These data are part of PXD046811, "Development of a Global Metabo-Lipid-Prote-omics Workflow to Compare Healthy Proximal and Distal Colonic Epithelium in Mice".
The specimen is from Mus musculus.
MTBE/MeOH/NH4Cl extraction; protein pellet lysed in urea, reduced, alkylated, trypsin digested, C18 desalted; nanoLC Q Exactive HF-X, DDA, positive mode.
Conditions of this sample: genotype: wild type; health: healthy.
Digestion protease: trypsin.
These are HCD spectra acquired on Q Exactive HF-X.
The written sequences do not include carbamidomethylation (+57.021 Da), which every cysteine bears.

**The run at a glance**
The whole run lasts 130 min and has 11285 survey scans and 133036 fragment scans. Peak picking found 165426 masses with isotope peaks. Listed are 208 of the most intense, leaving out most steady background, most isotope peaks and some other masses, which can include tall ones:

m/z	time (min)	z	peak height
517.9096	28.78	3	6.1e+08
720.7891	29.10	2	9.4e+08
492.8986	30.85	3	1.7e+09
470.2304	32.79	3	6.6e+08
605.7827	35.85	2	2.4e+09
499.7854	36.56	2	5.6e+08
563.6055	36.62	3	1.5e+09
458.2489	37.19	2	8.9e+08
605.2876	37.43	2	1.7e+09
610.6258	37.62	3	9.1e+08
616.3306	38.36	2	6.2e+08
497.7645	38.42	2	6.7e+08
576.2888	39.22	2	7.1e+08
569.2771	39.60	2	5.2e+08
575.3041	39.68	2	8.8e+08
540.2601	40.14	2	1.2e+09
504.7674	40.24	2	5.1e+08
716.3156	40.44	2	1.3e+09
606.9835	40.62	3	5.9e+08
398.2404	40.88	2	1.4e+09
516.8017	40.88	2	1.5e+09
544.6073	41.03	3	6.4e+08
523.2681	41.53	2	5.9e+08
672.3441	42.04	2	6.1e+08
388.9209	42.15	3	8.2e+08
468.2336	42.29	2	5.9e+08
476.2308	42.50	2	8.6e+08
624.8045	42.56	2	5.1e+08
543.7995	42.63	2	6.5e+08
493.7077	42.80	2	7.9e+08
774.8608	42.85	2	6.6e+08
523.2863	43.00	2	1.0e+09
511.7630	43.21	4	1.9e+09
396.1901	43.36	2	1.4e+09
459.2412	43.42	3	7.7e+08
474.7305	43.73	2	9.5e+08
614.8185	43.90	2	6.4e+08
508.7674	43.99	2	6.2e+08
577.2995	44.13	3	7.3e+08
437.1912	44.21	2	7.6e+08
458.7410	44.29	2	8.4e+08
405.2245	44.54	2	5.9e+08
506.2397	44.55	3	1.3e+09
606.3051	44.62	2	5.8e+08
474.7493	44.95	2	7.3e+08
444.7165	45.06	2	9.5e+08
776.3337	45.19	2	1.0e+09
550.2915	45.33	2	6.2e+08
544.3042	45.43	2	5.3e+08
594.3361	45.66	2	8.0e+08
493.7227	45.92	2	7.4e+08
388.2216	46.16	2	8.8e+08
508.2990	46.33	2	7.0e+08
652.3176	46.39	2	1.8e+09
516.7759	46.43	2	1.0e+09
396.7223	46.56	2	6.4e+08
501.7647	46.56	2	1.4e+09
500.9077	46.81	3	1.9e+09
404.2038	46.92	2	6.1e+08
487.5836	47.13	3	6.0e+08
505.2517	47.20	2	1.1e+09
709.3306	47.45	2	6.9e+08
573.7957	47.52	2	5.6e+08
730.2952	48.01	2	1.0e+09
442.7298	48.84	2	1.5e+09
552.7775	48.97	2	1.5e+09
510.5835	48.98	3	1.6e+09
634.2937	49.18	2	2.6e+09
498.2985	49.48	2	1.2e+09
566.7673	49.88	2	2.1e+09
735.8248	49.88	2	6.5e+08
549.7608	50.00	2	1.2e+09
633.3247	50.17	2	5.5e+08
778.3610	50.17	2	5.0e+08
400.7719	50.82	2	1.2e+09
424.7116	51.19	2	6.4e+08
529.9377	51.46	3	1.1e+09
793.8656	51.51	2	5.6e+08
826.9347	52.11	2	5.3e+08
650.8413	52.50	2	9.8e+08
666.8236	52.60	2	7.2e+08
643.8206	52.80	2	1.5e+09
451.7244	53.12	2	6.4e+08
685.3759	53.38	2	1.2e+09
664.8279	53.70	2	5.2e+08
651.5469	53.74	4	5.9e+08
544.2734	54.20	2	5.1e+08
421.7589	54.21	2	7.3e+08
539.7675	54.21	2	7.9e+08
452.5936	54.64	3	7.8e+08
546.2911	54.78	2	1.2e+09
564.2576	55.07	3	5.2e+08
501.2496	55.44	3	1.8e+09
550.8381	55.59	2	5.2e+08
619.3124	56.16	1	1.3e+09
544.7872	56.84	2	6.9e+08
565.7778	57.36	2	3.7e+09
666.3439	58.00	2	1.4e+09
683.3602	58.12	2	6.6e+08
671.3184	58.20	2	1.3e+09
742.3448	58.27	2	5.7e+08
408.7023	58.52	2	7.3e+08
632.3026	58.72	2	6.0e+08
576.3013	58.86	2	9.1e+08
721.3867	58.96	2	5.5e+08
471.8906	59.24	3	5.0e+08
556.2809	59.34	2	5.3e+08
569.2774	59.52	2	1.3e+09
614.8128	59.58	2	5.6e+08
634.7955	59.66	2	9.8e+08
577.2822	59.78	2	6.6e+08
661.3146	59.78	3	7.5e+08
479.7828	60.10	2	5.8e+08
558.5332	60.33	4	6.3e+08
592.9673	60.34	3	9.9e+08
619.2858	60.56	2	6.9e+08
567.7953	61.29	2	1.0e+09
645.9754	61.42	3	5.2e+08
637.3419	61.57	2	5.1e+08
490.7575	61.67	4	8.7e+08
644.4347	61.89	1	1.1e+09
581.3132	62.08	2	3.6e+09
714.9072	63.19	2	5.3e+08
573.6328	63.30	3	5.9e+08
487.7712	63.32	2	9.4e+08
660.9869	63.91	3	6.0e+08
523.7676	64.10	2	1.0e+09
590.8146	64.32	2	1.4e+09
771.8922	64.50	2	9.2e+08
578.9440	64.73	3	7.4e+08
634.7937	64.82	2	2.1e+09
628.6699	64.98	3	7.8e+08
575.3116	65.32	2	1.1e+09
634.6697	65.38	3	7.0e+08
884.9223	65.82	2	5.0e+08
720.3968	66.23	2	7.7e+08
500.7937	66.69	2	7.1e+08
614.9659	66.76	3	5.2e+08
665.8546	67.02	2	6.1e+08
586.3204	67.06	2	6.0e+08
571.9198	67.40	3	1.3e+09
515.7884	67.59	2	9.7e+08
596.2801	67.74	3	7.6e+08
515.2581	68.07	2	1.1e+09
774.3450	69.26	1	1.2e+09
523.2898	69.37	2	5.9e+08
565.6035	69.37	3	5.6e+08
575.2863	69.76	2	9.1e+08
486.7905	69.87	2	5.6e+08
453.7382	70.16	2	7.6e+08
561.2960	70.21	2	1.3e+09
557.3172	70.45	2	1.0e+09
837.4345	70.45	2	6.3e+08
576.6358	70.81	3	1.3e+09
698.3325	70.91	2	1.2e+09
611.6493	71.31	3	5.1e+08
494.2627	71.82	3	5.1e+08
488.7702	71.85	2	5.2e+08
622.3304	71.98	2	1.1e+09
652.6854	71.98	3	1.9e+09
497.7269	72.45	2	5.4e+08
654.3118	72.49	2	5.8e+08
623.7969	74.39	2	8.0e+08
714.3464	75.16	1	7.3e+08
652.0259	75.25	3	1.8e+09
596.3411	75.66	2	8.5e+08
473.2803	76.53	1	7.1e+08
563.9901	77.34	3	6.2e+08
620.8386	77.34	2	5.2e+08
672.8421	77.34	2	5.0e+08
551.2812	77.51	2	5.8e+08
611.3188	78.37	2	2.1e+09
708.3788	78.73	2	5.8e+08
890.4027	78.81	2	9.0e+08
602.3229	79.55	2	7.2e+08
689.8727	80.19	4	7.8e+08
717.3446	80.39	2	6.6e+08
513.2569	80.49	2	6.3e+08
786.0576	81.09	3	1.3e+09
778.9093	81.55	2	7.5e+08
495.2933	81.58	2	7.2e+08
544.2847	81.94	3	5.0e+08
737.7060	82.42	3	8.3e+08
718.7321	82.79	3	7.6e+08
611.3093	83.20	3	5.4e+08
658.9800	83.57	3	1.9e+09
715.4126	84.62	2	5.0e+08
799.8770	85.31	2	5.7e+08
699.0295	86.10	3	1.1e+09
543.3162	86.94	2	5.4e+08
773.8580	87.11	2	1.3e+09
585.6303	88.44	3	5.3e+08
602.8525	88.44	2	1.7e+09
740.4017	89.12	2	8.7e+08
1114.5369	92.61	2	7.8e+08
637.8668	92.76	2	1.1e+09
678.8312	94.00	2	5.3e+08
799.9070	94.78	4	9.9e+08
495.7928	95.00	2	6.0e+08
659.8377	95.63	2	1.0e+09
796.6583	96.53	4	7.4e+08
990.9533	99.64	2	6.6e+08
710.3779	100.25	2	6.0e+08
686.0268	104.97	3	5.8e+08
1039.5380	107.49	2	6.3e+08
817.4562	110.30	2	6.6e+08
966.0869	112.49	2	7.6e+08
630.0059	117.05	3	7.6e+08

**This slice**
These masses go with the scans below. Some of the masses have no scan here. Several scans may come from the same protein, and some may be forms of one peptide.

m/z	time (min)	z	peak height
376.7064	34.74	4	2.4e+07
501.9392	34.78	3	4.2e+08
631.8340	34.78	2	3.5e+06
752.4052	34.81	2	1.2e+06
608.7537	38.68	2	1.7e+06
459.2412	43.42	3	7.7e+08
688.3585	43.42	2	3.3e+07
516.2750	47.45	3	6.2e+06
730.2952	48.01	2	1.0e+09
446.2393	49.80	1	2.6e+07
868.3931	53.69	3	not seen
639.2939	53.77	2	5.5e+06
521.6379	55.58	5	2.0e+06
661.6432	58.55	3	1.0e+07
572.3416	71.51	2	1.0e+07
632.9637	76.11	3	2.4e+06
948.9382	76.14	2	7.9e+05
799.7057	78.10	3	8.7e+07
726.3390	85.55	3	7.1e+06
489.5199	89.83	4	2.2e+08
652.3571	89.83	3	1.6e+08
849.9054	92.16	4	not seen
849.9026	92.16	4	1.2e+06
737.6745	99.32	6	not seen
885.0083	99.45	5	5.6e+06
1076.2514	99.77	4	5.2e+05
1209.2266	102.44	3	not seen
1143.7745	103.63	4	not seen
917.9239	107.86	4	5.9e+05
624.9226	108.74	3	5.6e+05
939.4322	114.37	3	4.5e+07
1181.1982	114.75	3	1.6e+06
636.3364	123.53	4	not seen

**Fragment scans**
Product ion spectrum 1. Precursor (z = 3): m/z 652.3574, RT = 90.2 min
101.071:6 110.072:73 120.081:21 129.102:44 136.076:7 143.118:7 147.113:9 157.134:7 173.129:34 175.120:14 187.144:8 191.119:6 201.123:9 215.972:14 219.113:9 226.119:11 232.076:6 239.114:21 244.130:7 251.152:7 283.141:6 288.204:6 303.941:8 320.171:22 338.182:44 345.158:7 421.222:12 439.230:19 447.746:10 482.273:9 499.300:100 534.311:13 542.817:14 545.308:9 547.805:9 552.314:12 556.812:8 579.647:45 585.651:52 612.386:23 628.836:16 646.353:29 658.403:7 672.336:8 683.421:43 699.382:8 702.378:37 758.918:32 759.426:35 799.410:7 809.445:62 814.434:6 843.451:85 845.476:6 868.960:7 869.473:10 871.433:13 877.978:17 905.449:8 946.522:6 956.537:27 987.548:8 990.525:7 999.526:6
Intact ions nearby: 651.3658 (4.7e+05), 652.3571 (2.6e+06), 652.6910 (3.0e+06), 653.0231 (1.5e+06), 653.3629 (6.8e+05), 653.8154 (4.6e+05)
Putative IDs:
  SLHTLFGDKLCAIPNLR (confidence 99%)
Source protein: Albumin (Alb, P07724)
Ion assignments: 110.072: Imm-H, 120.081: Imm-F, 173.129: a_2, 175.120: y_1, 201.123: b_2, 232.076: int CA, 239.114: int HT, 244.130: int DK, 251.152: int LH, 288.204: y_2, 320.171: b_3-H2O, 338.182: b_3, 345.158: int LCA, 421.222: b_4-H2O, 439.230: b_4, 482.273: y_4-NH3, 499.300: y_4, 534.311: b_5-H2O, 542.817: y_9 2+, 547.805: b_10-H2O 2+, 552.314: b_5, 556.812: b_10 2+, 585.651: y_15 3+, 612.386: y_5, 628.836: y_11 2+, 646.353: prec-H2O 3+, 672.336: b_12 2+, 683.421: y_6, 699.382: b_6, 702.378: y_12 2+, 758.918: y_13 2+, 759.426: y_13 2+ 13C, 809.445: y_14 2+, 843.451: y_7, 868.960: y_15-H2O 2+, 871.433: b_8, 877.978: y_15 2+, 956.537: y_8, 999.526: b_9

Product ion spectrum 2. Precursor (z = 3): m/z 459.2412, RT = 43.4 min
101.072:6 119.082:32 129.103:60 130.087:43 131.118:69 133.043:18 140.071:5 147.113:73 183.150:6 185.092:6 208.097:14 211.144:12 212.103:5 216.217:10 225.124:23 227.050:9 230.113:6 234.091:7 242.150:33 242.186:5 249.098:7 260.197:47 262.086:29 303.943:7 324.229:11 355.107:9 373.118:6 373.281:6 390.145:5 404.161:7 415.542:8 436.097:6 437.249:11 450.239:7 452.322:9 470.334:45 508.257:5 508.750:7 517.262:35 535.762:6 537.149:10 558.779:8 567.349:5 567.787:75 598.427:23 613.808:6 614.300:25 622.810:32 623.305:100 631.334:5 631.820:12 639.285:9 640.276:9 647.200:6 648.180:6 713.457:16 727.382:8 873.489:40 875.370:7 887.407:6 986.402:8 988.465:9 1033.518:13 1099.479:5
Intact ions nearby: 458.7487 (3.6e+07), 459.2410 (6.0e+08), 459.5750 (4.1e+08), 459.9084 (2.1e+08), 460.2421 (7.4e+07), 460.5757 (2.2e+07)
Putative IDs:
  LQTCCDKPLLK (confidence 99%)
Source protein: Albumin (Alb, P07724)
Ion assignments: 101.072: Imm-Q, 129.103: y_1-H2O, 130.087: y_1-NH3, 133.043: Imm-C(cam), 147.113: y_1, 183.150: int PL-CO, 211.144: int PL, 212.103: int QT-H2O, 225.124: b_2-NH3, 230.113: int QT, 234.091: int TC-CO, 242.150: b_2, 242.186: y_2-H2O, 260.197: y_2, 262.086: int TC, 324.229: int PLL, 373.281: y_3, 390.145: int QTC, 404.161: int CDK, 436.097: int CCD, 437.249: y_7 2+, 452.322: y_4-H2O, 470.334: y_4, 508.257: y_8-H2O 2+, 508.750: y_8-NH3 2+, 517.262: y_8 2+, 558.779: y_9-H2O 2+, 567.787: y_9 2+, 598.427: y_5, 622.810: y_10-H2O 2+, 623.305: y_10-NH3 2+, 631.820: y_10 2+, 713.457: y_6, 873.489: y_7, 986.402: b_8-NH3, 1033.518: y_8

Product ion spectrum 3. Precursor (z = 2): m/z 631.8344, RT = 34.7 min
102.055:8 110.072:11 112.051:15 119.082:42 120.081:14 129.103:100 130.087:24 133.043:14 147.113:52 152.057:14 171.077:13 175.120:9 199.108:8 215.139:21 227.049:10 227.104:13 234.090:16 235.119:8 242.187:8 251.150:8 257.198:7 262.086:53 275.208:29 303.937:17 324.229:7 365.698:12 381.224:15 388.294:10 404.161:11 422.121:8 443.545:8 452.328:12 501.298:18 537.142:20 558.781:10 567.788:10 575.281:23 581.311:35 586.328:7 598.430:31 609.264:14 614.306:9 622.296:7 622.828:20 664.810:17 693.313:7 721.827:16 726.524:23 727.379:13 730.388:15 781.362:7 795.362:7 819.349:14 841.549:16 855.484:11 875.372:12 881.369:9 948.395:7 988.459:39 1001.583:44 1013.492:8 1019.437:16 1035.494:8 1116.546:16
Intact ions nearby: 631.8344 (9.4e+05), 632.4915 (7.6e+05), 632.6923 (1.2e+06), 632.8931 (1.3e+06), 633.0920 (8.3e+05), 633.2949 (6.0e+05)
Putative IDs:
  TCCDKPLLKK (confidence 99%)
Source protein: Albumin (Alb, P07724)
Ion assignments: 129.103: y_1-H2O, 130.087: y_1-NH3, 133.043: Imm-C(cam), 147.113: y_1, 234.090: a_2, 242.187: int LK, 257.198: y_2-H2O, 262.086: b_2, 275.208: y_2, 324.229: int PLL, 388.294: y_3, 404.161: int CDK, 422.121: b_3, 501.298: y_8 2+, 537.142: b_4, 558.781: b_9 2+, 581.311: y_9 2+, 598.430: y_5, 622.828: prec-H2O 2+, 726.524: y_6, 841.549: y_7, 875.372: b_7, 988.459: b_8, 1001.583: y_8, 1116.546: b_9

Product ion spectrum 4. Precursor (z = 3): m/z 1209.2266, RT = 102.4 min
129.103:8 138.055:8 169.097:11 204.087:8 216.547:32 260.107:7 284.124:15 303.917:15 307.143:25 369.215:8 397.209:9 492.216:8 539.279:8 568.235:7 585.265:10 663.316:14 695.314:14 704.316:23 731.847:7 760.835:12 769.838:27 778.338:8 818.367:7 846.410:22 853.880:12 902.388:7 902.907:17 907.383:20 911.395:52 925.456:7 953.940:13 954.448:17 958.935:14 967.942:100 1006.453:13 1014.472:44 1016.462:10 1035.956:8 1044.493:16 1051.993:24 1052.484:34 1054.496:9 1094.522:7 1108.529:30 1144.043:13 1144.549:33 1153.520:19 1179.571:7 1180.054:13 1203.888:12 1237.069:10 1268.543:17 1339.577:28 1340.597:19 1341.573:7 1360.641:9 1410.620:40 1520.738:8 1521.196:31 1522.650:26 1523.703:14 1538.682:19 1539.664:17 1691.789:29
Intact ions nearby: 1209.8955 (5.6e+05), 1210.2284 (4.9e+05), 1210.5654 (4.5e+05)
Putative IDs:
  KAHCLSEVEHDTMPADLPAIAADFVEDQEVCK (confidence 99%)
Source protein: Albumin (Alb, P07724)
Ion assignments: 129.103: y_1-H2O, 169.097: int PA, 260.107: int VC, 284.124: int PAD, 307.143: y_2, 397.209: int PADL, 539.279: int PAIAAD, 663.316: y_5, 695.314: b_12-H2O 2+, 704.316: b_12 2+, 760.835: b_13-H2O 2+, 769.838: b_13 2+, 778.338: y_6, 818.367: b_14 2+, 846.410: y_15 2+, 853.880: b_15 2+, 902.388: b_16-H2O 2+, 907.383: y_7, 911.395: b_16 2+, 925.456: b_8, 958.935: b_17-H2O 2+, 967.942: b_17 2+, 1006.453: y_8, 1016.462: b_18 2+, 1044.493: y_19 2+, 1051.993: b_19 2+, 1054.496: b_9, 1108.529: b_20 2+, 1144.043: b_21 2+, 1144.549: b_21 2+ 13C, 1153.520: y_9, 1179.571: b_22 2+, 1237.069: b_23 2+, 1268.543: y_10, 1339.577: y_11, 1410.620: y_12, 1523.703: y_13, 1538.682: b_13, 1691.789: y_15

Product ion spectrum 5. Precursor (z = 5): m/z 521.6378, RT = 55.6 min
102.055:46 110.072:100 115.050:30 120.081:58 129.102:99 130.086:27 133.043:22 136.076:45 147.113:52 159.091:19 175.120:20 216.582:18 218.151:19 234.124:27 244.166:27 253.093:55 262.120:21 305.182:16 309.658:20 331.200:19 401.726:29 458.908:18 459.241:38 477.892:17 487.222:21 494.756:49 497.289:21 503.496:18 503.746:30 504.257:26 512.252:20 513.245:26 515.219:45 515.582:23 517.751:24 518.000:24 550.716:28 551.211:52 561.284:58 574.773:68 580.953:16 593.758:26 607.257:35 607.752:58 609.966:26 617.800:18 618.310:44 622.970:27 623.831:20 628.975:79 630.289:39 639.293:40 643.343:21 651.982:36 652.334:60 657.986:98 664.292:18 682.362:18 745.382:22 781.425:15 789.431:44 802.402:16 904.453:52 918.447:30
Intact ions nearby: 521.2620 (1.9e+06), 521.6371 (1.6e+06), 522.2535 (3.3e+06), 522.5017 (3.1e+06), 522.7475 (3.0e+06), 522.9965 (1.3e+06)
Putative IDs:
  VN(deam)KECCHGDLLECADDRAELAK (confidence 80%)
Source protein: Albumin (Alb, P07724), if the peptide is right
Ion assignments: 102.055: Imm-E, 110.072: Imm-H, 129.102: y_1-H2O, 130.086: y_1-NH3, 133.043: Imm-C(cam), 147.113: y_1, 218.151: y_2, 401.726: y_7 2+, 459.241: y_8 2+, 494.756: y_9 2+, 551.211: b_9 2+, 574.773: y_10 2+, 607.752: b_10 2+, 630.289: y_11-H2O 2+, 639.293: y_11 2+, 664.292: b_11 2+

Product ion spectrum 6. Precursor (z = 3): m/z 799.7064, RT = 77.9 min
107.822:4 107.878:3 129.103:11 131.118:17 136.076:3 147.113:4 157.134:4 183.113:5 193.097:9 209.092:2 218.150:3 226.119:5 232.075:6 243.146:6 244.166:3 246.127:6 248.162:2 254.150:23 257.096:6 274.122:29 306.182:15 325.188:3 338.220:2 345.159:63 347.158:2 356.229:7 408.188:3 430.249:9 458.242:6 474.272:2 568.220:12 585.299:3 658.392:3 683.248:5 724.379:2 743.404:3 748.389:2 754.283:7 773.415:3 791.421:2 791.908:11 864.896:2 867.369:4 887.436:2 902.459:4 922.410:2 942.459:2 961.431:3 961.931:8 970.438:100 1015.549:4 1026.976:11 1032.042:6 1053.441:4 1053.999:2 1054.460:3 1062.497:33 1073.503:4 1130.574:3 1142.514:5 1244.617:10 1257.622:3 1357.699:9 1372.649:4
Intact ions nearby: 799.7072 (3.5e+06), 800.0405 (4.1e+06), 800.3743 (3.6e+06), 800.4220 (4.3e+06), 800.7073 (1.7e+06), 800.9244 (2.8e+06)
Putative IDs:
  LCAIPNLRENYGELADCCTK (confidence 99%)
Source protein: Albumin (Alb, P07724)
Ion assignments: 129.103: y_1-H2O, 136.076: Imm-Y, 147.113: y_1, 232.075: int CA, 246.127: a_2, 248.162: y_2, 274.122: b_2, 325.188: int IPN, 345.159: b_3, 408.188: y_3, 430.249: a_4, 458.242: b_4, 568.220: y_4, 683.248: y_5, 724.379: int PNLREN, 754.283: y_6, 864.896: y_14 2+, 867.369: y_7, 961.431: y_16-H2O 2+, 961.931: y_16-NH3 2+, 970.438: y_16 2+, 1026.976: y_17 2+, 1053.441: y_9, 1062.497: y_18 2+, 1142.514: y_19 2+

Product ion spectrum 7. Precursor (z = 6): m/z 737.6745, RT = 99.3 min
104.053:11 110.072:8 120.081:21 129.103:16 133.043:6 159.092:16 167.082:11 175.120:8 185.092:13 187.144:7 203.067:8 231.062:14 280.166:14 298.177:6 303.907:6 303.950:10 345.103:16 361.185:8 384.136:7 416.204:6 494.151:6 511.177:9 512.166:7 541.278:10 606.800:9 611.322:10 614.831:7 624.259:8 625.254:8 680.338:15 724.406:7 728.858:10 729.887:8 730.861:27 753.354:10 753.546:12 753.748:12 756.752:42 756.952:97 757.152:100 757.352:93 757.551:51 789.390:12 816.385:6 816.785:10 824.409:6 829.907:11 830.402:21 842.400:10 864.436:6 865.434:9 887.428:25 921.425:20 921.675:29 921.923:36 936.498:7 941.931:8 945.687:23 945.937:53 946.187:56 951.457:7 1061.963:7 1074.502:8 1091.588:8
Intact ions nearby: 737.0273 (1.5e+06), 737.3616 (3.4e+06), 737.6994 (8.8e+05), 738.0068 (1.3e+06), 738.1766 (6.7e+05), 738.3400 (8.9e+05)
Putative IDs:
  DDNPSLPPFERPEAEAMCTSFKENPTTFMGHYLHEVAR (confidence 90%)
Source protein: Albumin (Alb, P07724)
Ion assignments: 104.053: Imm-M, 110.072: Imm-H, 120.081: Imm-F, 133.043: Imm-C(cam), 175.120: y_1, 203.067: a_2, 231.062: b_2, 280.166: int PSL-H2O, 298.177: int PSL, 345.103: b_3, 361.185: y_9 3+, 511.177: b_5-H2O, 512.166: b_5-NH3, 541.278: y_9 2+, 606.800: y_10 2+, 611.322: y_5, 624.259: b_6-H2O, 625.254: b_6-NH3, 680.338: y_11 2+, 724.406: y_6, 730.861: y_12 2+, 829.907: y_14 2+, 830.402: y_14 2+ 13C, 842.400: y_21 3+, 951.457: y_16 2+

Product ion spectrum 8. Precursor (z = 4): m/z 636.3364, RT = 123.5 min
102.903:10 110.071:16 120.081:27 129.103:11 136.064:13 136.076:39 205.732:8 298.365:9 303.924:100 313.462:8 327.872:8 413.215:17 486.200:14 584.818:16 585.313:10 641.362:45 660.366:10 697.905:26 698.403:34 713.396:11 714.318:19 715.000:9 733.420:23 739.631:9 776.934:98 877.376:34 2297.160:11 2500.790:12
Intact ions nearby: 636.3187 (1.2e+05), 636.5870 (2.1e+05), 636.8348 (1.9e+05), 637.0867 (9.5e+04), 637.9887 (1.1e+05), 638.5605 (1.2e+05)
Putative IDs:
  LPCVEDYLSAILNRVCLLHEK (confidence 90%)
Source protein: Albumin (Alb, P07724)
Ion assignments: 110.071: Imm-H, 129.103: y_1-H2O, 136.076: Imm-Y, 413.215: y_3, 486.200: int PCVE, 584.818: y_9 2+, 641.362: y_10 2+, 697.905: y_11 2+, 698.403: y_11 2+ 13C, 714.318: b_6, 733.420: y_12 2+, 776.934: y_13 2+, 877.376: b_7

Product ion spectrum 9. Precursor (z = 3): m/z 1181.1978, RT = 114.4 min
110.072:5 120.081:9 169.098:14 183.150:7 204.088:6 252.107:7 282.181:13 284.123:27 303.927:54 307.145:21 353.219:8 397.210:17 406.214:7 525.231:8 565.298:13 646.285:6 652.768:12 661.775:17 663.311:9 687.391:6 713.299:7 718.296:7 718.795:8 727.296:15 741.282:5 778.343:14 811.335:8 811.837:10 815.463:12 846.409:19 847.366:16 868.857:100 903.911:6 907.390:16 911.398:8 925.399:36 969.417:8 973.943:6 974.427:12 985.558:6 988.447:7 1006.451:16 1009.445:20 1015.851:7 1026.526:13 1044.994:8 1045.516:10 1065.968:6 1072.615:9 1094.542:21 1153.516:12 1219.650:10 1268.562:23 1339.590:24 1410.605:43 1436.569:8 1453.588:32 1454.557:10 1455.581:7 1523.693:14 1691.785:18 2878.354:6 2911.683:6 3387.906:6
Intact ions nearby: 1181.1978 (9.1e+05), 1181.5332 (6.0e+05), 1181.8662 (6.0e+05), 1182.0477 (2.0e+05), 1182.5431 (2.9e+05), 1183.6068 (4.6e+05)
Putative IDs:
  (fo)-AHCLSEVEHDTM(ox)PADLPAIAADFVEDQEVCK (confidence 25%)
  AHCLS(fo)EVEHDTM(ox)PADLPAIAADFVEDQEVCK (confidence 10%)
Source protein: Albumin (Alb, P07724), if the peptide is right
Ion assignments (best match): 110.072: Imm-H, 120.081: Imm-F, 282.181: int LPA, 284.123: int PAD, 307.145: y_2, 353.219: int PAIA, 397.210: int PADL, 406.214: y_3, 565.298: int PADLPA, 646.285: y_5-NH3, 661.775: y_11-NH3 2+, 663.311: y_5, 718.795: b_12-H2O 2+, 778.343: y_6, 811.837: b_14 2+, 846.409: y_15 2+, 907.390: y_7, 974.427: b_17 2+, 988.447: y_8-H2O, 1006.451: y_8, 1153.516: y_9, 1268.562: y_10, 1339.590: y_11, 1410.605: y_12, 1436.569: b_12-H2O, 1454.557: b_12, 1523.693: y_13, 1691.785: y_15

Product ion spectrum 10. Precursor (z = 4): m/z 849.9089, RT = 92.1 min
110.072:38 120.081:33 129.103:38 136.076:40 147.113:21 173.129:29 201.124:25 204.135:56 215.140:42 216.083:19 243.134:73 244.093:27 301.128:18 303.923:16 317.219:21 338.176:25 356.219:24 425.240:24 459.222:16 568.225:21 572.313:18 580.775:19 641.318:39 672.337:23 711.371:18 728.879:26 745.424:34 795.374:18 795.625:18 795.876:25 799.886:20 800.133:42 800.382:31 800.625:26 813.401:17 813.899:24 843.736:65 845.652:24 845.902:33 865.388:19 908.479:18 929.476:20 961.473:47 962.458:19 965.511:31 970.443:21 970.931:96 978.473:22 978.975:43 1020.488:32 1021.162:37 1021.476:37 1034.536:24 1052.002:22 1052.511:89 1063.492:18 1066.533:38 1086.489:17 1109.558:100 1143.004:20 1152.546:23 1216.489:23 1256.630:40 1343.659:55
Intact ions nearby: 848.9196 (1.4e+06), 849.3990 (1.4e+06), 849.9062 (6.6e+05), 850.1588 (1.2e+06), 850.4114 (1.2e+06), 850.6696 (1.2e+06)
Against scan 1, this peptide measures about 1441.56 Da heavier. Shared peaks include scan 1's b_2, b_3 and b_12 2+.
Putative IDs:
  SLHTLFGDKLCAIPNLREN(deam)YGELADCCTK (confidence 60%)
  SLHTLFGDKLCAIPN(deam)LRENYGELADCCTK (confidence 20%)
Source protein: Albumin (Alb, P07724), if the peptide is right
Ion assignments (best match): 110.072: Imm-H, 120.081: Imm-F, 129.103: y_1-H2O, 136.076: Imm-Y, 147.113: y_1, 173.129: a_2, 201.124: b_2, 338.176: b_3, 568.225: y_4, 672.337: b_12 2+, 728.879: b_13 2+, 845.652: prec-NH3 4+, 845.902: prec-NH3 4+ 13C, 865.388: y_14 2+, 970.931: y_16 2+, 1020.488: y_26 3+, 1143.004: y_19 2+, 1216.489: y_10, 1256.630: b_22-H2O 2+, 1343.659: b_12

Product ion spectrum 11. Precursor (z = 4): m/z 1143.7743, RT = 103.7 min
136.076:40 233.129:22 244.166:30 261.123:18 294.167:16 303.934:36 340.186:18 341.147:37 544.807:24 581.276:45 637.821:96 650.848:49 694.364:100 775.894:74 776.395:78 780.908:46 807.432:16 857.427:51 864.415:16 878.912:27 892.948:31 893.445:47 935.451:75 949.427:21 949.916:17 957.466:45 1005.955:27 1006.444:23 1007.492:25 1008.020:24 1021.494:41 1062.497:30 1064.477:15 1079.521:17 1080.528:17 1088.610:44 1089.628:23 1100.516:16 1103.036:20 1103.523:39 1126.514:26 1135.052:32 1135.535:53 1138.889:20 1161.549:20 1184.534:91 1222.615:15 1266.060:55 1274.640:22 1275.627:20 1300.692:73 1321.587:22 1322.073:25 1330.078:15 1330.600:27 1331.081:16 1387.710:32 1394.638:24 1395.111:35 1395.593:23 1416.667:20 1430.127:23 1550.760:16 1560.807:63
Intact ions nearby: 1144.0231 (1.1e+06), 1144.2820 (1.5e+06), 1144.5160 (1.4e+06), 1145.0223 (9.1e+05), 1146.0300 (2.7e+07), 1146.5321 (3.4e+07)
Putative IDs:
  RHPYFYAPELLYYAEQYN(deam)EILTQCCAEADKESCLTPK (confidence 65%)
  RHPYFYAPELLYYAEQYNEILTQ(deam)CCAEADKESCLTPK (confidence 5%)
Source protein: Albumin (Alb, P07724), if the peptide is right
Ion assignments (best match): 136.076: Imm-Y, 233.129: int PY-CO, 244.166: y_2, 261.123: int PY, 294.167: b_2, 340.186: int PEL, 581.276: b_9 2+, 637.821: b_10 2+, 694.364: b_11 2+, 775.894: b_12 2+, 776.395: b_12 2+ 13C, 857.427: b_13 2+, 864.415: b_6, 892.948: b_14 2+, 893.445: b_14 2+ 13C, 935.451: b_7, 957.466: b_15 2+, 1005.955: y_17 2+, 1021.494: b_16 2+, 1062.497: y_18 2+, 1103.036: b_17 2+, 1161.549: b_9, 1184.534: y_20 2+, 1266.060: y_21 2+, 1274.640: b_10, 1321.587: y_22-NH3 2+, 1330.078: y_22 2+, 1387.710: b_11, 1394.638: y_34 3+, 1430.127: y_24 2+, 1550.760: b_12

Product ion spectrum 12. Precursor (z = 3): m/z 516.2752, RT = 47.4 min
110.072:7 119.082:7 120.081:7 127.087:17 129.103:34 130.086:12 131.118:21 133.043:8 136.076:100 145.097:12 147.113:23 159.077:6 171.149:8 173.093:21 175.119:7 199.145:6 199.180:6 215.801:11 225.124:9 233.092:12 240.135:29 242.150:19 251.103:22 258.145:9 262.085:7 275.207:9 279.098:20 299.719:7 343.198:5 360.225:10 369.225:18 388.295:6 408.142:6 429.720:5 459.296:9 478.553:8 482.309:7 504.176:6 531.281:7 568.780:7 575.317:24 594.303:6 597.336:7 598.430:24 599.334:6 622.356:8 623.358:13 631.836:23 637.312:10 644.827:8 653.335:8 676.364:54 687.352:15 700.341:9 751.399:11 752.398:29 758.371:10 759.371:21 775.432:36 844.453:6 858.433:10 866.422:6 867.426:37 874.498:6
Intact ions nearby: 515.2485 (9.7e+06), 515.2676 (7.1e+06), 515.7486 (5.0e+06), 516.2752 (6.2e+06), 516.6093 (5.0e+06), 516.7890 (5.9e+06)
Putative IDs:
  LQTCCDK(carb)PLLKK (confidence 40%)
Source protein: Albumin (Alb, P07724), if the peptide is right
Ion assignments: 129.103: y_1-H2O, 130.086: y_1-NH3, 133.043: Imm-C(cam), 147.113: y_1, 225.124: b_2-NH3, 242.150: b_2, 275.207: y_2, 299.719: y_5 2+, 343.198: b_3, 388.295: y_3, 594.303: y_9-NH3 2+, 598.430: y_5, 644.827: y_10-NH3 2+, 653.335: y_10 2+

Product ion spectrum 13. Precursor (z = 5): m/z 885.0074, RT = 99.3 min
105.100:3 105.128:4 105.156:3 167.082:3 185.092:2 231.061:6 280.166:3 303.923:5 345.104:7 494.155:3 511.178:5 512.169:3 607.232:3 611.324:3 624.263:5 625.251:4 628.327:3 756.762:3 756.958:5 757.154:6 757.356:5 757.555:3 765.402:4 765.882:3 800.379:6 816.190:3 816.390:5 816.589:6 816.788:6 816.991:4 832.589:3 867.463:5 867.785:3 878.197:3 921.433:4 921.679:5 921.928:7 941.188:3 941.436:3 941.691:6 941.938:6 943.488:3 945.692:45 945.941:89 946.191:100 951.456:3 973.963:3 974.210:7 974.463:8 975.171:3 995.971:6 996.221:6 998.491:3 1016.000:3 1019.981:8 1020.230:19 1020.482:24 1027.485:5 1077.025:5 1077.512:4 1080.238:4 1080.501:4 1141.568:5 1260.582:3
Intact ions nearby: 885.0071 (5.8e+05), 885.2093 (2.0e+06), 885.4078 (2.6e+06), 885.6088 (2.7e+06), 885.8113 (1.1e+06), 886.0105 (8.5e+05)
The same neutral mass as scan 7, in a different charge state and at about the same time. Shared peaks include scan 7's b_2, b_3, y_5 and y_16 2+.
Putative IDs:
  DDNPSLPPFERPEAEAMCTSFKENPTTFMGHYLHEVAR (confidence 60%)
Source protein: Albumin (Alb, P07724), if the peptide is right
Ion assignments: 231.061: b_2, 345.104: b_3, 511.178: b_5-H2O, 512.169: b_5-NH3, 611.324: y_5, 624.263: b_6-H2O, 625.251: b_6-NH3, 816.190: y_35 5+, 816.390: y_35 5+ 13C, 816.589: y_35 5+ 13C2, 816.788: y_35 5+ 13C3, 951.456: y_16 2+, 1080.501: y_18-NH3 2+, 1260.582: b_22 2+

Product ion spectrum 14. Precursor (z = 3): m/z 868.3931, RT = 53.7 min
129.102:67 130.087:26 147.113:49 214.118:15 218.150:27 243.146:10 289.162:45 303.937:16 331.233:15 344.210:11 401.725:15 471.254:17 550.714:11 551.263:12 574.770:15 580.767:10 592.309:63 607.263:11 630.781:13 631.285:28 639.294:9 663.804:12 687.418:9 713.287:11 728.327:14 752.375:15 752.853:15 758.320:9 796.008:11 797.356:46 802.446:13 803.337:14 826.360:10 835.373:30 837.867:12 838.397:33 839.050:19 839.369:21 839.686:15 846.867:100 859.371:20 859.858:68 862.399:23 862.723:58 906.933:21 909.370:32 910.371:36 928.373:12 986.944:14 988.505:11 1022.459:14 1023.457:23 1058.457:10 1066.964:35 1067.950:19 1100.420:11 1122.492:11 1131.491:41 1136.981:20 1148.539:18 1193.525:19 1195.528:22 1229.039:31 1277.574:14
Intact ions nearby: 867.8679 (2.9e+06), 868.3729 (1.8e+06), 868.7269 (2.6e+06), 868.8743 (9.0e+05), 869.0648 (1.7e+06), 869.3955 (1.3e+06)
Putative IDs:
  VNKECCHGDLLECADDRAELAK (confidence 99%)
Source protein: Albumin (Alb, P07724)
Ion assignments: 129.102: y_1-H2O, 130.087: y_1-NH3, 147.113: y_1, 214.118: b_2, 218.150: y_2, 243.146: int NK, 331.233: y_3, 344.210: y_6 2+, 401.725: y_7 2+, 471.254: b_4, 550.714: b_9 2+, 574.770: y_10 2+, 607.263: b_10 2+, 630.781: y_11-NH3 2+, 631.285: b_5, 639.294: y_11 2+, 663.804: b_11 2+, 687.418: y_6, 728.327: b_12 2+, 752.375: y_13 2+, 797.356: y_20 3+, 802.446: y_7, 835.373: y_21 3+, 838.397: y_15 2+, 862.399: prec-H2O 3+, 862.723: prec-NH3 3+, 906.933: y_16 2+, 910.371: b_7-H2O, 928.373: b_7, 986.944: y_17 2+, 988.505: y_9, 1058.457: y_18-NH3 2+, 1066.964: y_18 2+, 1100.420: b_9, 1122.492: y_19-H2O 2+, 1131.491: y_19 2+, 1136.981: b_19 2+, 1148.539: y_10, 1193.525: b_20 2+, 1195.528: y_20 2+, 1229.039: b_21 2+, 1277.574: y_11

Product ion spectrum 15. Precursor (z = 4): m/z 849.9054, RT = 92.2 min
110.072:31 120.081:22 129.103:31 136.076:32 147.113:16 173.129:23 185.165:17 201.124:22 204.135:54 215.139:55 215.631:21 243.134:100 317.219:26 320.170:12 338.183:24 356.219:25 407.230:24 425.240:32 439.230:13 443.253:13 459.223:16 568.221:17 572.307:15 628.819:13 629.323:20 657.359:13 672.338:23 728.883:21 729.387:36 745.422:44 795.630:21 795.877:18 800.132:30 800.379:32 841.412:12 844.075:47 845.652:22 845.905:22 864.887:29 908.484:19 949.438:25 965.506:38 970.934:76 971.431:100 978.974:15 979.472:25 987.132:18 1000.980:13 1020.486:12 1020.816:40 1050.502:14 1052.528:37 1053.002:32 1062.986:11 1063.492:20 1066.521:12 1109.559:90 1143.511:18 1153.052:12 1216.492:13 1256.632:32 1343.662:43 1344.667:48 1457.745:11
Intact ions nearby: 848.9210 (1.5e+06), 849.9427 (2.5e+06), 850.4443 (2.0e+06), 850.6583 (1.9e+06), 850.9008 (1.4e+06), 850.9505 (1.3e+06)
Against scan 6, this peptide measures about 999.50 Da heavier. Shared peaks include scan 6's y_1, y_4 and y_14 2+.
Putative IDs:
  SLHTLFGDKLCAIPN(deam)LRENYGELADCCTK (confidence 80%)
  SLHTLFGDKLCAIPNLREN(deam)YGELADCCTK (confidence 10%)
Source protein: Albumin (Alb, P07724)
Ion assignments (best match): 110.072: Imm-H, 120.081: Imm-F, 129.103: y_1-H2O, 136.076: Imm-Y, 147.113: y_1, 173.129: a_2, 201.124: b_2, 320.170: b_3-H2O, 338.183: b_3, 439.230: b_4, 568.221: y_4, 672.338: b_12 2+, 728.883: b_13 2+, 729.387: b_13 2+ 13C, 844.075: b_22 3+, 845.652: prec-NH3 4+, 845.905: prec-NH3 4+ 13C, 864.887: y_14 2+, 970.934: y_16 2+, 971.431: y_16 2+ 13C, 1020.486: y_26 3+, 1020.816: y_26 3+ 13C, 1050.502: b_27 3+, 1062.986: y_18 2+, 1063.492: y_18 2+ 13C, 1216.492: y_10, 1256.632: b_22-H2O 2+, 1343.662: b_12, 1344.667: b_12 13C

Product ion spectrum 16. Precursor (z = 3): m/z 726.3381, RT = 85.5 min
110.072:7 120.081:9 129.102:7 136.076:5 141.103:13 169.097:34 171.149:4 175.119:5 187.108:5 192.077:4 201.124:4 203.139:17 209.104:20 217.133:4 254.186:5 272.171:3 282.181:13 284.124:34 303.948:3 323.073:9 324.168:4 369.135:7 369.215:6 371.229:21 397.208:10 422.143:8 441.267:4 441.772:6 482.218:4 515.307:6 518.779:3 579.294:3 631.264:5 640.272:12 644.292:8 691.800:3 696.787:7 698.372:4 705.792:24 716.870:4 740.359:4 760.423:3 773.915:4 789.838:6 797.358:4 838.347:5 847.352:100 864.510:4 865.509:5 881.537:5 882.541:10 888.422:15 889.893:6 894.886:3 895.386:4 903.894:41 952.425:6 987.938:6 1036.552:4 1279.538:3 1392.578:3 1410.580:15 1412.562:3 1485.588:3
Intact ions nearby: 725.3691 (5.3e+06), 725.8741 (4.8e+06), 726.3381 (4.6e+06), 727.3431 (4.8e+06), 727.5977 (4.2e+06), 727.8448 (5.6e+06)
Putative IDs:
  AHCLSEVEHDTMPADLPAIA (confidence 99%)
Source protein: Albumin (Alb, P07724)
Ion assignments: 110.072: Imm-H, 141.103: int PA-CO, 169.097: int PA, 201.124: int LS, 203.139: y_2, 209.104: b_2, 282.181: int LPA, 284.124: int PAD, 369.135: b_3, 371.229: y_4, 397.208: int PADL, 482.218: b_4, 631.264: b_11-H2O 2+, 640.272: b_11 2+, 696.787: b_12-H2O 2+, 705.792: b_12 2+, 740.359: y_14 2+, 789.838: b_14 2+, 797.358: b_7, 838.347: b_15-H2O 2+, 847.352: b_15 2+, 894.886: b_16-H2O 2+, 895.386: b_16-H2O 2+ 13C, 903.894: b_16 2+, 952.425: b_17 2+, 987.938: b_18 2+, 1279.538: b_11, 1392.578: b_12-H2O, 1410.580: b_12

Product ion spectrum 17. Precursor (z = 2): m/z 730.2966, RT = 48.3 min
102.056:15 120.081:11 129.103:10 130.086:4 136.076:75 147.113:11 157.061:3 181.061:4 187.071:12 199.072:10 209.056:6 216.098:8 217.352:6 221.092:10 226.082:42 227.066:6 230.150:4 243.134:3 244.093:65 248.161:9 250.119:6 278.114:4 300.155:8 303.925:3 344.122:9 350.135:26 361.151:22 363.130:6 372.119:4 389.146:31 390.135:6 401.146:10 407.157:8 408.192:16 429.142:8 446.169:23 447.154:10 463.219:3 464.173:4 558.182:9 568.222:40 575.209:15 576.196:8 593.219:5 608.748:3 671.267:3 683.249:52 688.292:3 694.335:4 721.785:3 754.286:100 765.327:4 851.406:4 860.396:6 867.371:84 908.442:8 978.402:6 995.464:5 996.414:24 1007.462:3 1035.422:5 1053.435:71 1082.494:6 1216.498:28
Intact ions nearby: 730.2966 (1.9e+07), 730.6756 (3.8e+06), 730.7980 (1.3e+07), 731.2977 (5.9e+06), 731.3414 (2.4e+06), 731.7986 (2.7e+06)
Relative to scan 6, this peptide measures about 937.52 Da lighter. Shared peaks include that scan's y_1, y_2, y_3, y_4, y_5, y_6, y_7 and y_9.
Putative IDs:
  ENYGELADCCTK (confidence 99%)
Source protein: Albumin (Alb, P07724)
Ion assignments: 102.056: a_1, 129.103: y_1-H2O, 130.086: y_1-NH3, 136.076: Imm-Y, 147.113: y_1, 187.071: int GE, 216.098: a_2, 221.092: int YG, 226.082: b_2-H2O, 227.066: b_2-NH3, 230.150: y_2-H2O, 243.134: int EL, 244.093: b_2, 248.161: y_2, 250.119: int NY-CO, 278.114: int NY, 300.155: int GEL, 350.135: int YGE, 389.146: b_3-H2O, 407.157: b_3, 408.192: y_3, 446.169: b_4-H2O, 447.154: b_4-NH3, 463.219: int YGEL, 464.173: b_4, 568.222: y_4, 575.209: b_5-H2O, 576.196: b_5-NH3, 593.219: b_5, 608.748: y_10 2+, 683.249: y_5, 688.292: b_6-H2O, 721.785: prec-NH3 2+, 754.286: y_6, 867.371: y_7, 978.402: y_8-H2O, 996.414: y_8, 1035.422: y_9-H2O, 1053.435: y_9, 1216.498: y_10

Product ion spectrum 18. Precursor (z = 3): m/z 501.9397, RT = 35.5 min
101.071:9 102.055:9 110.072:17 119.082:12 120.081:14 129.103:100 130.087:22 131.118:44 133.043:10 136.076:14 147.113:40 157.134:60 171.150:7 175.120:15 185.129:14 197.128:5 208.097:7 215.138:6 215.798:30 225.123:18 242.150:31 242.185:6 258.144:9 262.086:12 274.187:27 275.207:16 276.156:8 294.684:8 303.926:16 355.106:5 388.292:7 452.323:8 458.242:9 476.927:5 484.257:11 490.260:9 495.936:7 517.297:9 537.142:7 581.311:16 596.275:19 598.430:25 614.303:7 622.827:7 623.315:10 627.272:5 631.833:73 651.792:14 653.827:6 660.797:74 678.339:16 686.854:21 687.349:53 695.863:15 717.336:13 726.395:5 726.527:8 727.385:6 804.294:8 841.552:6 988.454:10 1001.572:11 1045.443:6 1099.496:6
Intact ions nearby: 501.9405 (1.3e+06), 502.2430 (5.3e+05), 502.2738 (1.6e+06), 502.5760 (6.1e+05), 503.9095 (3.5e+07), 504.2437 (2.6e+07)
Compared with scan 2, this peptide measures about 128.10 Da heavier. The peaks in common include scan 2's b_2 and y_1. Shifted by that mass, divided by the ion's charge: scan 2's y_2 to 388.292 (y_3 here), y_4 to 598.430 (y_5 here), y_5 to 726.527 (y_6 here), y_6 to 841.552 (y_7 here), y_8 2+ to 581.311 (y_9 2+ here).
Putative IDs:
  LQTCCDKPLLKK (confidence 99%)
Source protein: Albumin (Alb, P07724)
Ion assignments: 101.071: Imm-Q, 129.103: y_1-H2O, 130.087: y_1-NH3, 133.043: Imm-C(cam), 147.113: y_1, 225.123: b_2-NH3, 242.150: b_2, 275.207: y_2, 388.292: y_3, 452.323: int KPLL, 495.936: prec-H2O 3+, 537.142: int TCCD, 581.311: y_9 2+, 598.430: y_5, 622.827: y_10-H2O 2+, 623.315: y_10-NH3 2+, 631.833: y_10 2+, 686.854: y_11-H2O 2+, 687.349: y_11-NH3 2+, 695.863: y_11 2+, 726.527: y_6, 841.552: y_7, 1099.496: b_9-NH3

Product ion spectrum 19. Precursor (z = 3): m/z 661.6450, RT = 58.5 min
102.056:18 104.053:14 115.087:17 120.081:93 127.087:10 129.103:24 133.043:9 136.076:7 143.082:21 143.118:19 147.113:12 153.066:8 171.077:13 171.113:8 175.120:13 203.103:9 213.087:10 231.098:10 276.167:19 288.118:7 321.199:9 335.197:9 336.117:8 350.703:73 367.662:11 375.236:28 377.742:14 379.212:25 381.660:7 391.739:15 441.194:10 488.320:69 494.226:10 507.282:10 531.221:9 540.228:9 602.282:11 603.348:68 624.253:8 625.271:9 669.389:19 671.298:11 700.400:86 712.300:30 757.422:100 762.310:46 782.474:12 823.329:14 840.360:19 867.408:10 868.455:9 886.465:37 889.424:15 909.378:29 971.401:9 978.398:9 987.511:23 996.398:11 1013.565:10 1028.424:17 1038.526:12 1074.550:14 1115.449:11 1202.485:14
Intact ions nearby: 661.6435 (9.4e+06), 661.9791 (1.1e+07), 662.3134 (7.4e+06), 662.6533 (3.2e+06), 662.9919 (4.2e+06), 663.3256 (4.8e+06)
Putative IDs:
  AADKDTCFSTEGPN(deam)LVTR (confidence 99%)
Source protein: Albumin (Alb, P07724)
Ion assignments: 102.056: Imm-E, 115.087: a_2, 120.081: Imm-F, 133.043: Imm-C(cam), 143.082: b_2, 175.120: y_1, 203.103: int TE-CO, 213.087: int PN(deam), 231.098: int TE, 276.167: y_2, 288.118: int TEG, 350.703: y_6 2+, 375.236: y_3, 379.212: y_7 2+, 381.660: b_7 2+, 488.320: y_4, 540.228: b_10-H2O 2+, 602.282: b_6, 603.348: y_5, 700.400: y_6, 757.422: y_7, 762.310: b_7, 868.455: y_8-H2O, 886.465: y_8, 909.378: b_8, 978.398: b_9-H2O, 987.511: y_9, 1074.550: y_10

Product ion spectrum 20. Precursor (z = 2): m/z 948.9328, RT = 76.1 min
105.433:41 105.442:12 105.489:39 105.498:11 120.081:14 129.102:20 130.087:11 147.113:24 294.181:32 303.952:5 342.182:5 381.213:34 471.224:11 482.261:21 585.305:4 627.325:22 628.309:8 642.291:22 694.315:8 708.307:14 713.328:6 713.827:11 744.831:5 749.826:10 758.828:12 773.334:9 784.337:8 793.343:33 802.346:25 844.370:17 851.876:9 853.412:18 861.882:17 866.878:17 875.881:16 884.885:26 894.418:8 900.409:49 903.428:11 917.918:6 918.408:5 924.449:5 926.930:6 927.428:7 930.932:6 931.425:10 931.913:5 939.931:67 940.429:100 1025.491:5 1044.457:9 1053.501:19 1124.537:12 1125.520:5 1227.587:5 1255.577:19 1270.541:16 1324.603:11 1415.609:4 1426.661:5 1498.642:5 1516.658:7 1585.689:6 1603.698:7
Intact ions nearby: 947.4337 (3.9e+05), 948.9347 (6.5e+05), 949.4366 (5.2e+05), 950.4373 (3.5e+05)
Putative IDs:
  PPFERPEAEAMCTSFK (confidence 99%)
Source protein: Albumin (Alb, P07724)
Ion assignments: 120.081: Imm-F, 129.102: y_1-H2O, 130.087: y_1-NH3, 147.113: y_1, 294.181: y_2, 342.182: b_3, 381.213: y_3, 471.224: b_4, 482.261: y_4, 627.325: b_5, 642.291: y_5, 708.307: b_12 2+, 713.827: y_12 2+, 749.826: b_13-H2O 2+, 758.828: b_13 2+, 773.334: y_6, 793.343: b_14-H2O 2+, 802.346: b_14 2+, 844.370: y_7, 851.876: y_14 2+, 866.878: b_15-H2O 2+, 875.881: b_15 2+, 900.409: y_15 2+, 924.449: b_8, 939.931: prec-H2O 2+, 940.429: prec-NH3 2+, 1044.457: y_9, 1053.501: b_9, 1124.537: b_10, 1227.587: a_11, 1255.577: b_11, 1270.541: y_11, 1415.609: b_12, 1498.642: b_13-H2O, 1516.658: b_13, 1585.689: b_14-H2O, 1603.698: b_14

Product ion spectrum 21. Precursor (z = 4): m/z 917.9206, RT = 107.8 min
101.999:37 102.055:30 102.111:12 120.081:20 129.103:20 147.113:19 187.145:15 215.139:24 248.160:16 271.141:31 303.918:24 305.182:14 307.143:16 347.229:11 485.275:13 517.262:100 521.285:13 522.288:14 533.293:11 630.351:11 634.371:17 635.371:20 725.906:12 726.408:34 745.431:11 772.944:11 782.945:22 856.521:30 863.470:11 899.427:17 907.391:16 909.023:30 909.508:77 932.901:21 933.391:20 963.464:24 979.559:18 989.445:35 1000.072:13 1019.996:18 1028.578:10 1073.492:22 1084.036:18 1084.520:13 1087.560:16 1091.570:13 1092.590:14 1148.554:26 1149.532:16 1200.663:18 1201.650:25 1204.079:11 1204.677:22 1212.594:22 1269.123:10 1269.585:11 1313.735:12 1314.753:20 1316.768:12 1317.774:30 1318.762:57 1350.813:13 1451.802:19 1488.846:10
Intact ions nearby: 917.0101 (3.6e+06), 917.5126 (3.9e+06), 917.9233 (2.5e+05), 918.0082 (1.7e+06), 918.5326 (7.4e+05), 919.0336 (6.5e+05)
Putative IDs: no confident match

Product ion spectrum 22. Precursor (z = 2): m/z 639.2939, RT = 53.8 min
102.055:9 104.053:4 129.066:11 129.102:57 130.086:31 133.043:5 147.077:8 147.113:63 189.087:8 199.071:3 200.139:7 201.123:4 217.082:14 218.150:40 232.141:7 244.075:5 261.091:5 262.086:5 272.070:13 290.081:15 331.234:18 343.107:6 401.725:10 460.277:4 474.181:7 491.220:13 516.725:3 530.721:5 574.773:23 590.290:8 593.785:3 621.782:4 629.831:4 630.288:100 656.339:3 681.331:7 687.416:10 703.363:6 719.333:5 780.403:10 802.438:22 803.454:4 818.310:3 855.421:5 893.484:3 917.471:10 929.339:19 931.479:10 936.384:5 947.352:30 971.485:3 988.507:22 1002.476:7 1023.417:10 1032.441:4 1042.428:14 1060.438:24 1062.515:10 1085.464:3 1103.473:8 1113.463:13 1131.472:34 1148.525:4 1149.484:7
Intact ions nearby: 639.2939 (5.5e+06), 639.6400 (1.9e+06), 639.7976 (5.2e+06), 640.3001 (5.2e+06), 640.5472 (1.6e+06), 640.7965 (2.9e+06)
Against scan 14, the neutral mass is about 1325.58 Da lighter. The peaks in common include that scan's y_1, y_2, y_3, y_6, y_7, y_7 2+, y_9 and y_10 2+. Moved by the same mass, divided by the ion's charge: scan 14's b_19 2+ to 474.181 (b_8 2+ here), b_20 2+ to 530.721 (b_9 2+ here).
Putative IDs:
  ECADDRAELAK (confidence 99%)
Source protein: Albumin (Alb, P07724)
Ion assignments: 102.055: a_1, 129.102: y_1-H2O, 130.086: y_1-NH3, 133.043: Imm-C(cam), 147.113: y_1, 200.139: y_2-H2O, 201.123: y_2-NH3, 218.150: y_2, 262.086: a_2, 272.070: b_2-H2O, 290.081: b_2, 331.234: y_3, 343.107: b_3-H2O, 401.725: y_7 2+, 460.277: y_4, 474.181: b_8 2+, 530.721: b_9 2+, 574.773: y_10 2+, 630.288: prec-H2O 2+, 687.416: y_6, 802.438: y_7, 818.310: b_7, 917.471: y_8, 929.339: b_8-H2O, 947.352: b_8, 971.485: y_9-NH3, 988.507: y_9, 1032.441: a_9, 1042.428: b_9-H2O, 1060.438: b_9, 1103.473: a_10, 1113.463: b_10-H2O, 1131.472: b_10

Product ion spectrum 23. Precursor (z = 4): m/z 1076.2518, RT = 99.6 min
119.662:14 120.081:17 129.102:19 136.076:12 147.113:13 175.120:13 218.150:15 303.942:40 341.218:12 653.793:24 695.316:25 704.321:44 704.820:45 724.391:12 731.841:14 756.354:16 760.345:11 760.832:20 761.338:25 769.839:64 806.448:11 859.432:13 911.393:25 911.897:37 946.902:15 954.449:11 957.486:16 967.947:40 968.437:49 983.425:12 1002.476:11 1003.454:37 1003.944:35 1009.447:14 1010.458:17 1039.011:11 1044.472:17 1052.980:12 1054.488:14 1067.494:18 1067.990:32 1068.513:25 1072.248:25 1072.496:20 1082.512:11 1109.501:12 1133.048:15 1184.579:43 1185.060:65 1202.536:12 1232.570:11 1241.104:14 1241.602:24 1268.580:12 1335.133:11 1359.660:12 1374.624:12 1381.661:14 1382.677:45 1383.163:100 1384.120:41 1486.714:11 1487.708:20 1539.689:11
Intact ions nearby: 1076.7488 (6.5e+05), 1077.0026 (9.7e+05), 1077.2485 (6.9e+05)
Relative to scan 4, this peptide measures about 676.32 Da heavier. Shared peaks include scan 4's b_9, b_12 2+, b_13 2+, b_16 2+ and b_17 2+. Moved by the same mass, divided by the ion's charge: scan 4's y_15 2+ to 1184.579 (y_21 2+ here), y_19 2+ to 1382.677 (y_25 2+ here).
Putative IDs:
  KAHCLSEVEHDTMPADLPAIAADFVEDQEVCKNYAEAK (confidence 90%)
Source protein: Albumin (Alb, P07724)
Ion assignments: 120.081: Imm-F, 129.102: y_1-H2O, 136.076: Imm-Y, 147.113: y_1, 218.150: y_2, 653.793: b_11 2+, 695.316: b_12-H2O 2+, 704.321: b_12 2+, 704.820: b_12 2+ 13C, 760.832: b_13-H2O 2+, 761.338: b_13-NH3 2+, 769.839: b_13 2+, 911.393: b_16 2+, 911.897: b_16 2+ 13C, 967.947: b_17 2+, 1054.488: b_9, 1082.512: y_9, 1184.579: y_21 2+, 1202.536: y_32 3+, 1232.570: y_22-NH3 2+, 1241.104: y_22 2+, 1241.602: y_22 2+ 13C, 1382.677: y_25 2+

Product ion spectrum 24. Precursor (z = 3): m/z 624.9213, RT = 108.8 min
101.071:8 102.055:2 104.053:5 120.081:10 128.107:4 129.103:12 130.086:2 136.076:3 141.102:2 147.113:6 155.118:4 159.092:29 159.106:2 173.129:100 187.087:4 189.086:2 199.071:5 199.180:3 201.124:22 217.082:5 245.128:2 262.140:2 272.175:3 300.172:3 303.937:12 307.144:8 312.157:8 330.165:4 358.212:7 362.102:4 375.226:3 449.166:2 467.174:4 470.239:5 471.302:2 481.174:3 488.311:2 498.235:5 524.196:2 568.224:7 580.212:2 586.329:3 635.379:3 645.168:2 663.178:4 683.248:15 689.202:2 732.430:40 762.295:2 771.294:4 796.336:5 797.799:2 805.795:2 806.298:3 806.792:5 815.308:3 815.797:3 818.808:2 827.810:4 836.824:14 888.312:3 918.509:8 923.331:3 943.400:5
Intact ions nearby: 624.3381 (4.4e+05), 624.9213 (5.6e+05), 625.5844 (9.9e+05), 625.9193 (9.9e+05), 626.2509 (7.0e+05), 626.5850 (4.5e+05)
Putative IDs:
  TVMDDFAQFLDTCCK and a sodium ion in place of a proton (+21.982 Da), position not fixed by the fragments (confidence 90%)
Source protein: Albumin (Alb, P07724)
Ion assignments: 101.071: Imm-Q, 104.053: Imm-M, 120.081: Imm-F, 129.103: y_1-H2O, 130.086: y_1-NH3, 147.113: y_1, 173.129: a_2, 189.086: int DT-CO, 199.071: int DT-H2O, 201.124: b_2, 217.082: int DT, 307.144: y_2, 312.157: int LDT-H2O, 330.165: int LDT, 449.166: y_3-H2O, 467.174: y_3, 568.224: y_4, 683.248: y_5, 762.295: y_12-H2O 2+, 796.336: y_6, 827.810: y_13-H2O 2+, 836.824: y_13 2+, 943.400: y_7

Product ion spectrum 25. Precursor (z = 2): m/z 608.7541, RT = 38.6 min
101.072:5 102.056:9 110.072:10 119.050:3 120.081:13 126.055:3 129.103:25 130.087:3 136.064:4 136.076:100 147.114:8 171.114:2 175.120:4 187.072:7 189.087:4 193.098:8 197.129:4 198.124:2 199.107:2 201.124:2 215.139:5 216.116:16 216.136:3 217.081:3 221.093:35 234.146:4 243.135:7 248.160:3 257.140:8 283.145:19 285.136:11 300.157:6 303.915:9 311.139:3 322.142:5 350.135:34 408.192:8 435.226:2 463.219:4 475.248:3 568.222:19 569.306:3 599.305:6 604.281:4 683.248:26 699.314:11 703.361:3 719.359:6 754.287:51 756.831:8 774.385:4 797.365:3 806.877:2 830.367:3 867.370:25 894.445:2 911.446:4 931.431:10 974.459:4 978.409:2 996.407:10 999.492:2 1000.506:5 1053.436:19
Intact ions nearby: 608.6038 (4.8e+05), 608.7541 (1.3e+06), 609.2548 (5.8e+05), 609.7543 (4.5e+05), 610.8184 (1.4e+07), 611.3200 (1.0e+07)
Against scan 17, the neutral mass is about 243.09 Da lighter. Shared peaks include scan 17's y_2, y_3, y_4, y_5, y_6, y_7, y_8 and y_9. Shifted by that mass: that scan's b_4 to 221.093 (b_2 here), b_5 to 350.135 (b_3 here).
Putative IDs:
  YGELADCCTK (confidence 99%)
Source protein: Albumin (Alb, P07724)
Ion assignments: 102.056: Imm-E, 129.103: y_1-H2O, 130.087: y_1-NH3, 136.076: Imm-Y, 147.114: y_1, 187.072: int GE, 193.098: a_2, 215.139: int EL-CO, 221.093: b_2, 243.135: int EL, 248.160: y_2, 300.157: int GEL, 322.142: a_3, 350.135: b_3, 408.192: y_3, 435.226: a_4, 463.219: b_4, 568.222: y_4, 683.248: y_5, 754.287: y_6, 867.370: y_7, 978.409: y_8-H2O, 996.407: y_8, 1053.436: y_9

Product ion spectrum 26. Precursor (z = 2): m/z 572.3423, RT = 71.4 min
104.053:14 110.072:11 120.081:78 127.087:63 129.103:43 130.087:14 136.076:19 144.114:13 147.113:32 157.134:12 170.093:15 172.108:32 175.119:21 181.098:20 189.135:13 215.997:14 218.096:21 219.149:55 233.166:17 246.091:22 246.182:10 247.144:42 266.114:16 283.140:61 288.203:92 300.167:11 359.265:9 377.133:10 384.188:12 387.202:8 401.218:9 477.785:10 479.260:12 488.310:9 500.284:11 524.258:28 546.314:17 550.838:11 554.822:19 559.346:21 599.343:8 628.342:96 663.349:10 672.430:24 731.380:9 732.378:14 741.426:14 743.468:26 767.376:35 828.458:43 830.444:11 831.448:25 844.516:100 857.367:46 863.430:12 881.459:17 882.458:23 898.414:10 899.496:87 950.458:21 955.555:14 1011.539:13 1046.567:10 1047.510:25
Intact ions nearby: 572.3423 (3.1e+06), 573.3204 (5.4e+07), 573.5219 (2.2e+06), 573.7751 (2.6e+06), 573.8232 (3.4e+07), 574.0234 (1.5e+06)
Putative IDs:
  K(carb)QTALAELVK (confidence 70%)
  (carb)-KQTALAELVK (confidence 20%)
Source protein: Albumin (Alb, P07724)
Ion assignments (best match): 129.103: y_1-H2O, 130.087: y_1-NH3, 144.114: a_1, 147.113: y_1, 246.182: y_2, 283.140: b_2-NH3, 300.167: b_2, 359.265: y_3, 384.188: b_3-NH3, 401.218: b_3, 477.785: y_9-H2O 2+, 488.310: y_4, 559.346: y_5, 672.430: y_6, 743.468: y_7, 844.516: y_8, 955.555: y_9-NH3

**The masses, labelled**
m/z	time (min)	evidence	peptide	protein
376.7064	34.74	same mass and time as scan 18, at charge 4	LQTCCDKPLLKK	Alb
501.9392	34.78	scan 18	LQTCCDKPLLKK	Alb
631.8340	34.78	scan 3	TCCDKPLLKK	Alb
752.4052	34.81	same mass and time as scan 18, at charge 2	LQTCCDKPLLKK	Alb
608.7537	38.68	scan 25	YGELADCCTK	Alb
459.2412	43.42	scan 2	LQTCCDKPLLK	Alb
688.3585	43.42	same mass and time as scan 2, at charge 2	LQTCCDKPLLK	Alb
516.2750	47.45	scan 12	LQTCCDK(carb)PLLKK (only a guess)	Alb, if the peptide is right
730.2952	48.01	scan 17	ENYGELADCCTK	Alb
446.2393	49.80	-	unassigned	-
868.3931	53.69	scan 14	VNKECCHGDLLECADDRAELAK	Alb
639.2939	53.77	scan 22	ECADDRAELAK	Alb
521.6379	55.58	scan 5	VN(deam)KECCHGDLLECADDRAELAK (uncertain)	Alb, if the peptide is right
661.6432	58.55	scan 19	AADKDTCFSTEGPN(deam)LVTR	Alb
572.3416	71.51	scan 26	K(carb)QTALAELVK (site uncertain)	Alb
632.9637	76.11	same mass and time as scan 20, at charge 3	PPFERPEAEAMCTSFK	Alb
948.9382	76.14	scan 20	PPFERPEAEAMCTSFK	Alb
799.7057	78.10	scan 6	LCAIPNLRENYGELADCCTK	Alb
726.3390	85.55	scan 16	AHCLSEVEHDTMPADLPAIA	Alb
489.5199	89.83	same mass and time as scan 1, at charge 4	SLHTLFGDKLCAIPNLR	Alb
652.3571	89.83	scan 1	SLHTLFGDKLCAIPNLR	Alb
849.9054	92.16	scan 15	SLHTLFGDKLCAIPN(deam)LRENYGELADCCTK (site uncertain)	Alb
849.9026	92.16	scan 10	SLHTLFGDKLCAIPNLREN(deam)YGELADCCTK (uncertain)	Alb, if the peptide is right
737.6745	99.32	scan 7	DDNPSLPPFERPEAEAMCTSFKENPTTFMGHYLHEVAR	Alb
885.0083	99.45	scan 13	DDNPSLPPFERPEAEAMCTSFKENPTTFMGHYLHEVAR (uncertain)	Alb, if the peptide is right
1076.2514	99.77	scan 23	KAHCLSEVEHDTMPADLPAIAADFVEDQEVCKNYAEAK	Alb
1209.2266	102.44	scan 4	KAHCLSEVEHDTMPADLPAIAADFVEDQEVCK	Alb
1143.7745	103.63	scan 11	RHPYFYAPELLYYAEQYN(deam)EILTQCCAEADKESCLTPK (uncertain)	Alb, if the peptide is right
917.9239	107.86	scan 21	unassigned	-
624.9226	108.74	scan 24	TVMDDFAQFLDTCCK + a sodium ion in place of a proton (+21.982 Da) (site open)	Alb
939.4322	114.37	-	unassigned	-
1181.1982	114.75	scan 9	(fo)-AHCLSEVEHDTM(ox)PADLPAIAADFVEDQEVCK (only a guess)	Alb, if the peptide is right
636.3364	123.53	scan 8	LPCVEDYLSAILNRVCLLHEK	Alb

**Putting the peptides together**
- Scans 1, 2, 3, 4, 6, 7, 8, 14, 15, 16, 17, 18, 19, 20, 22, 23, 24, 25 and 26: 19 peptides of Albumin (Alb, P07724). These scans cover residues 89-117, 131-168, 265-286, 299-347, 470-490, 549-558 and 570-602 of its 608 residues. Scans 5, 9, 10, 11, 12 and 13 may belong here too.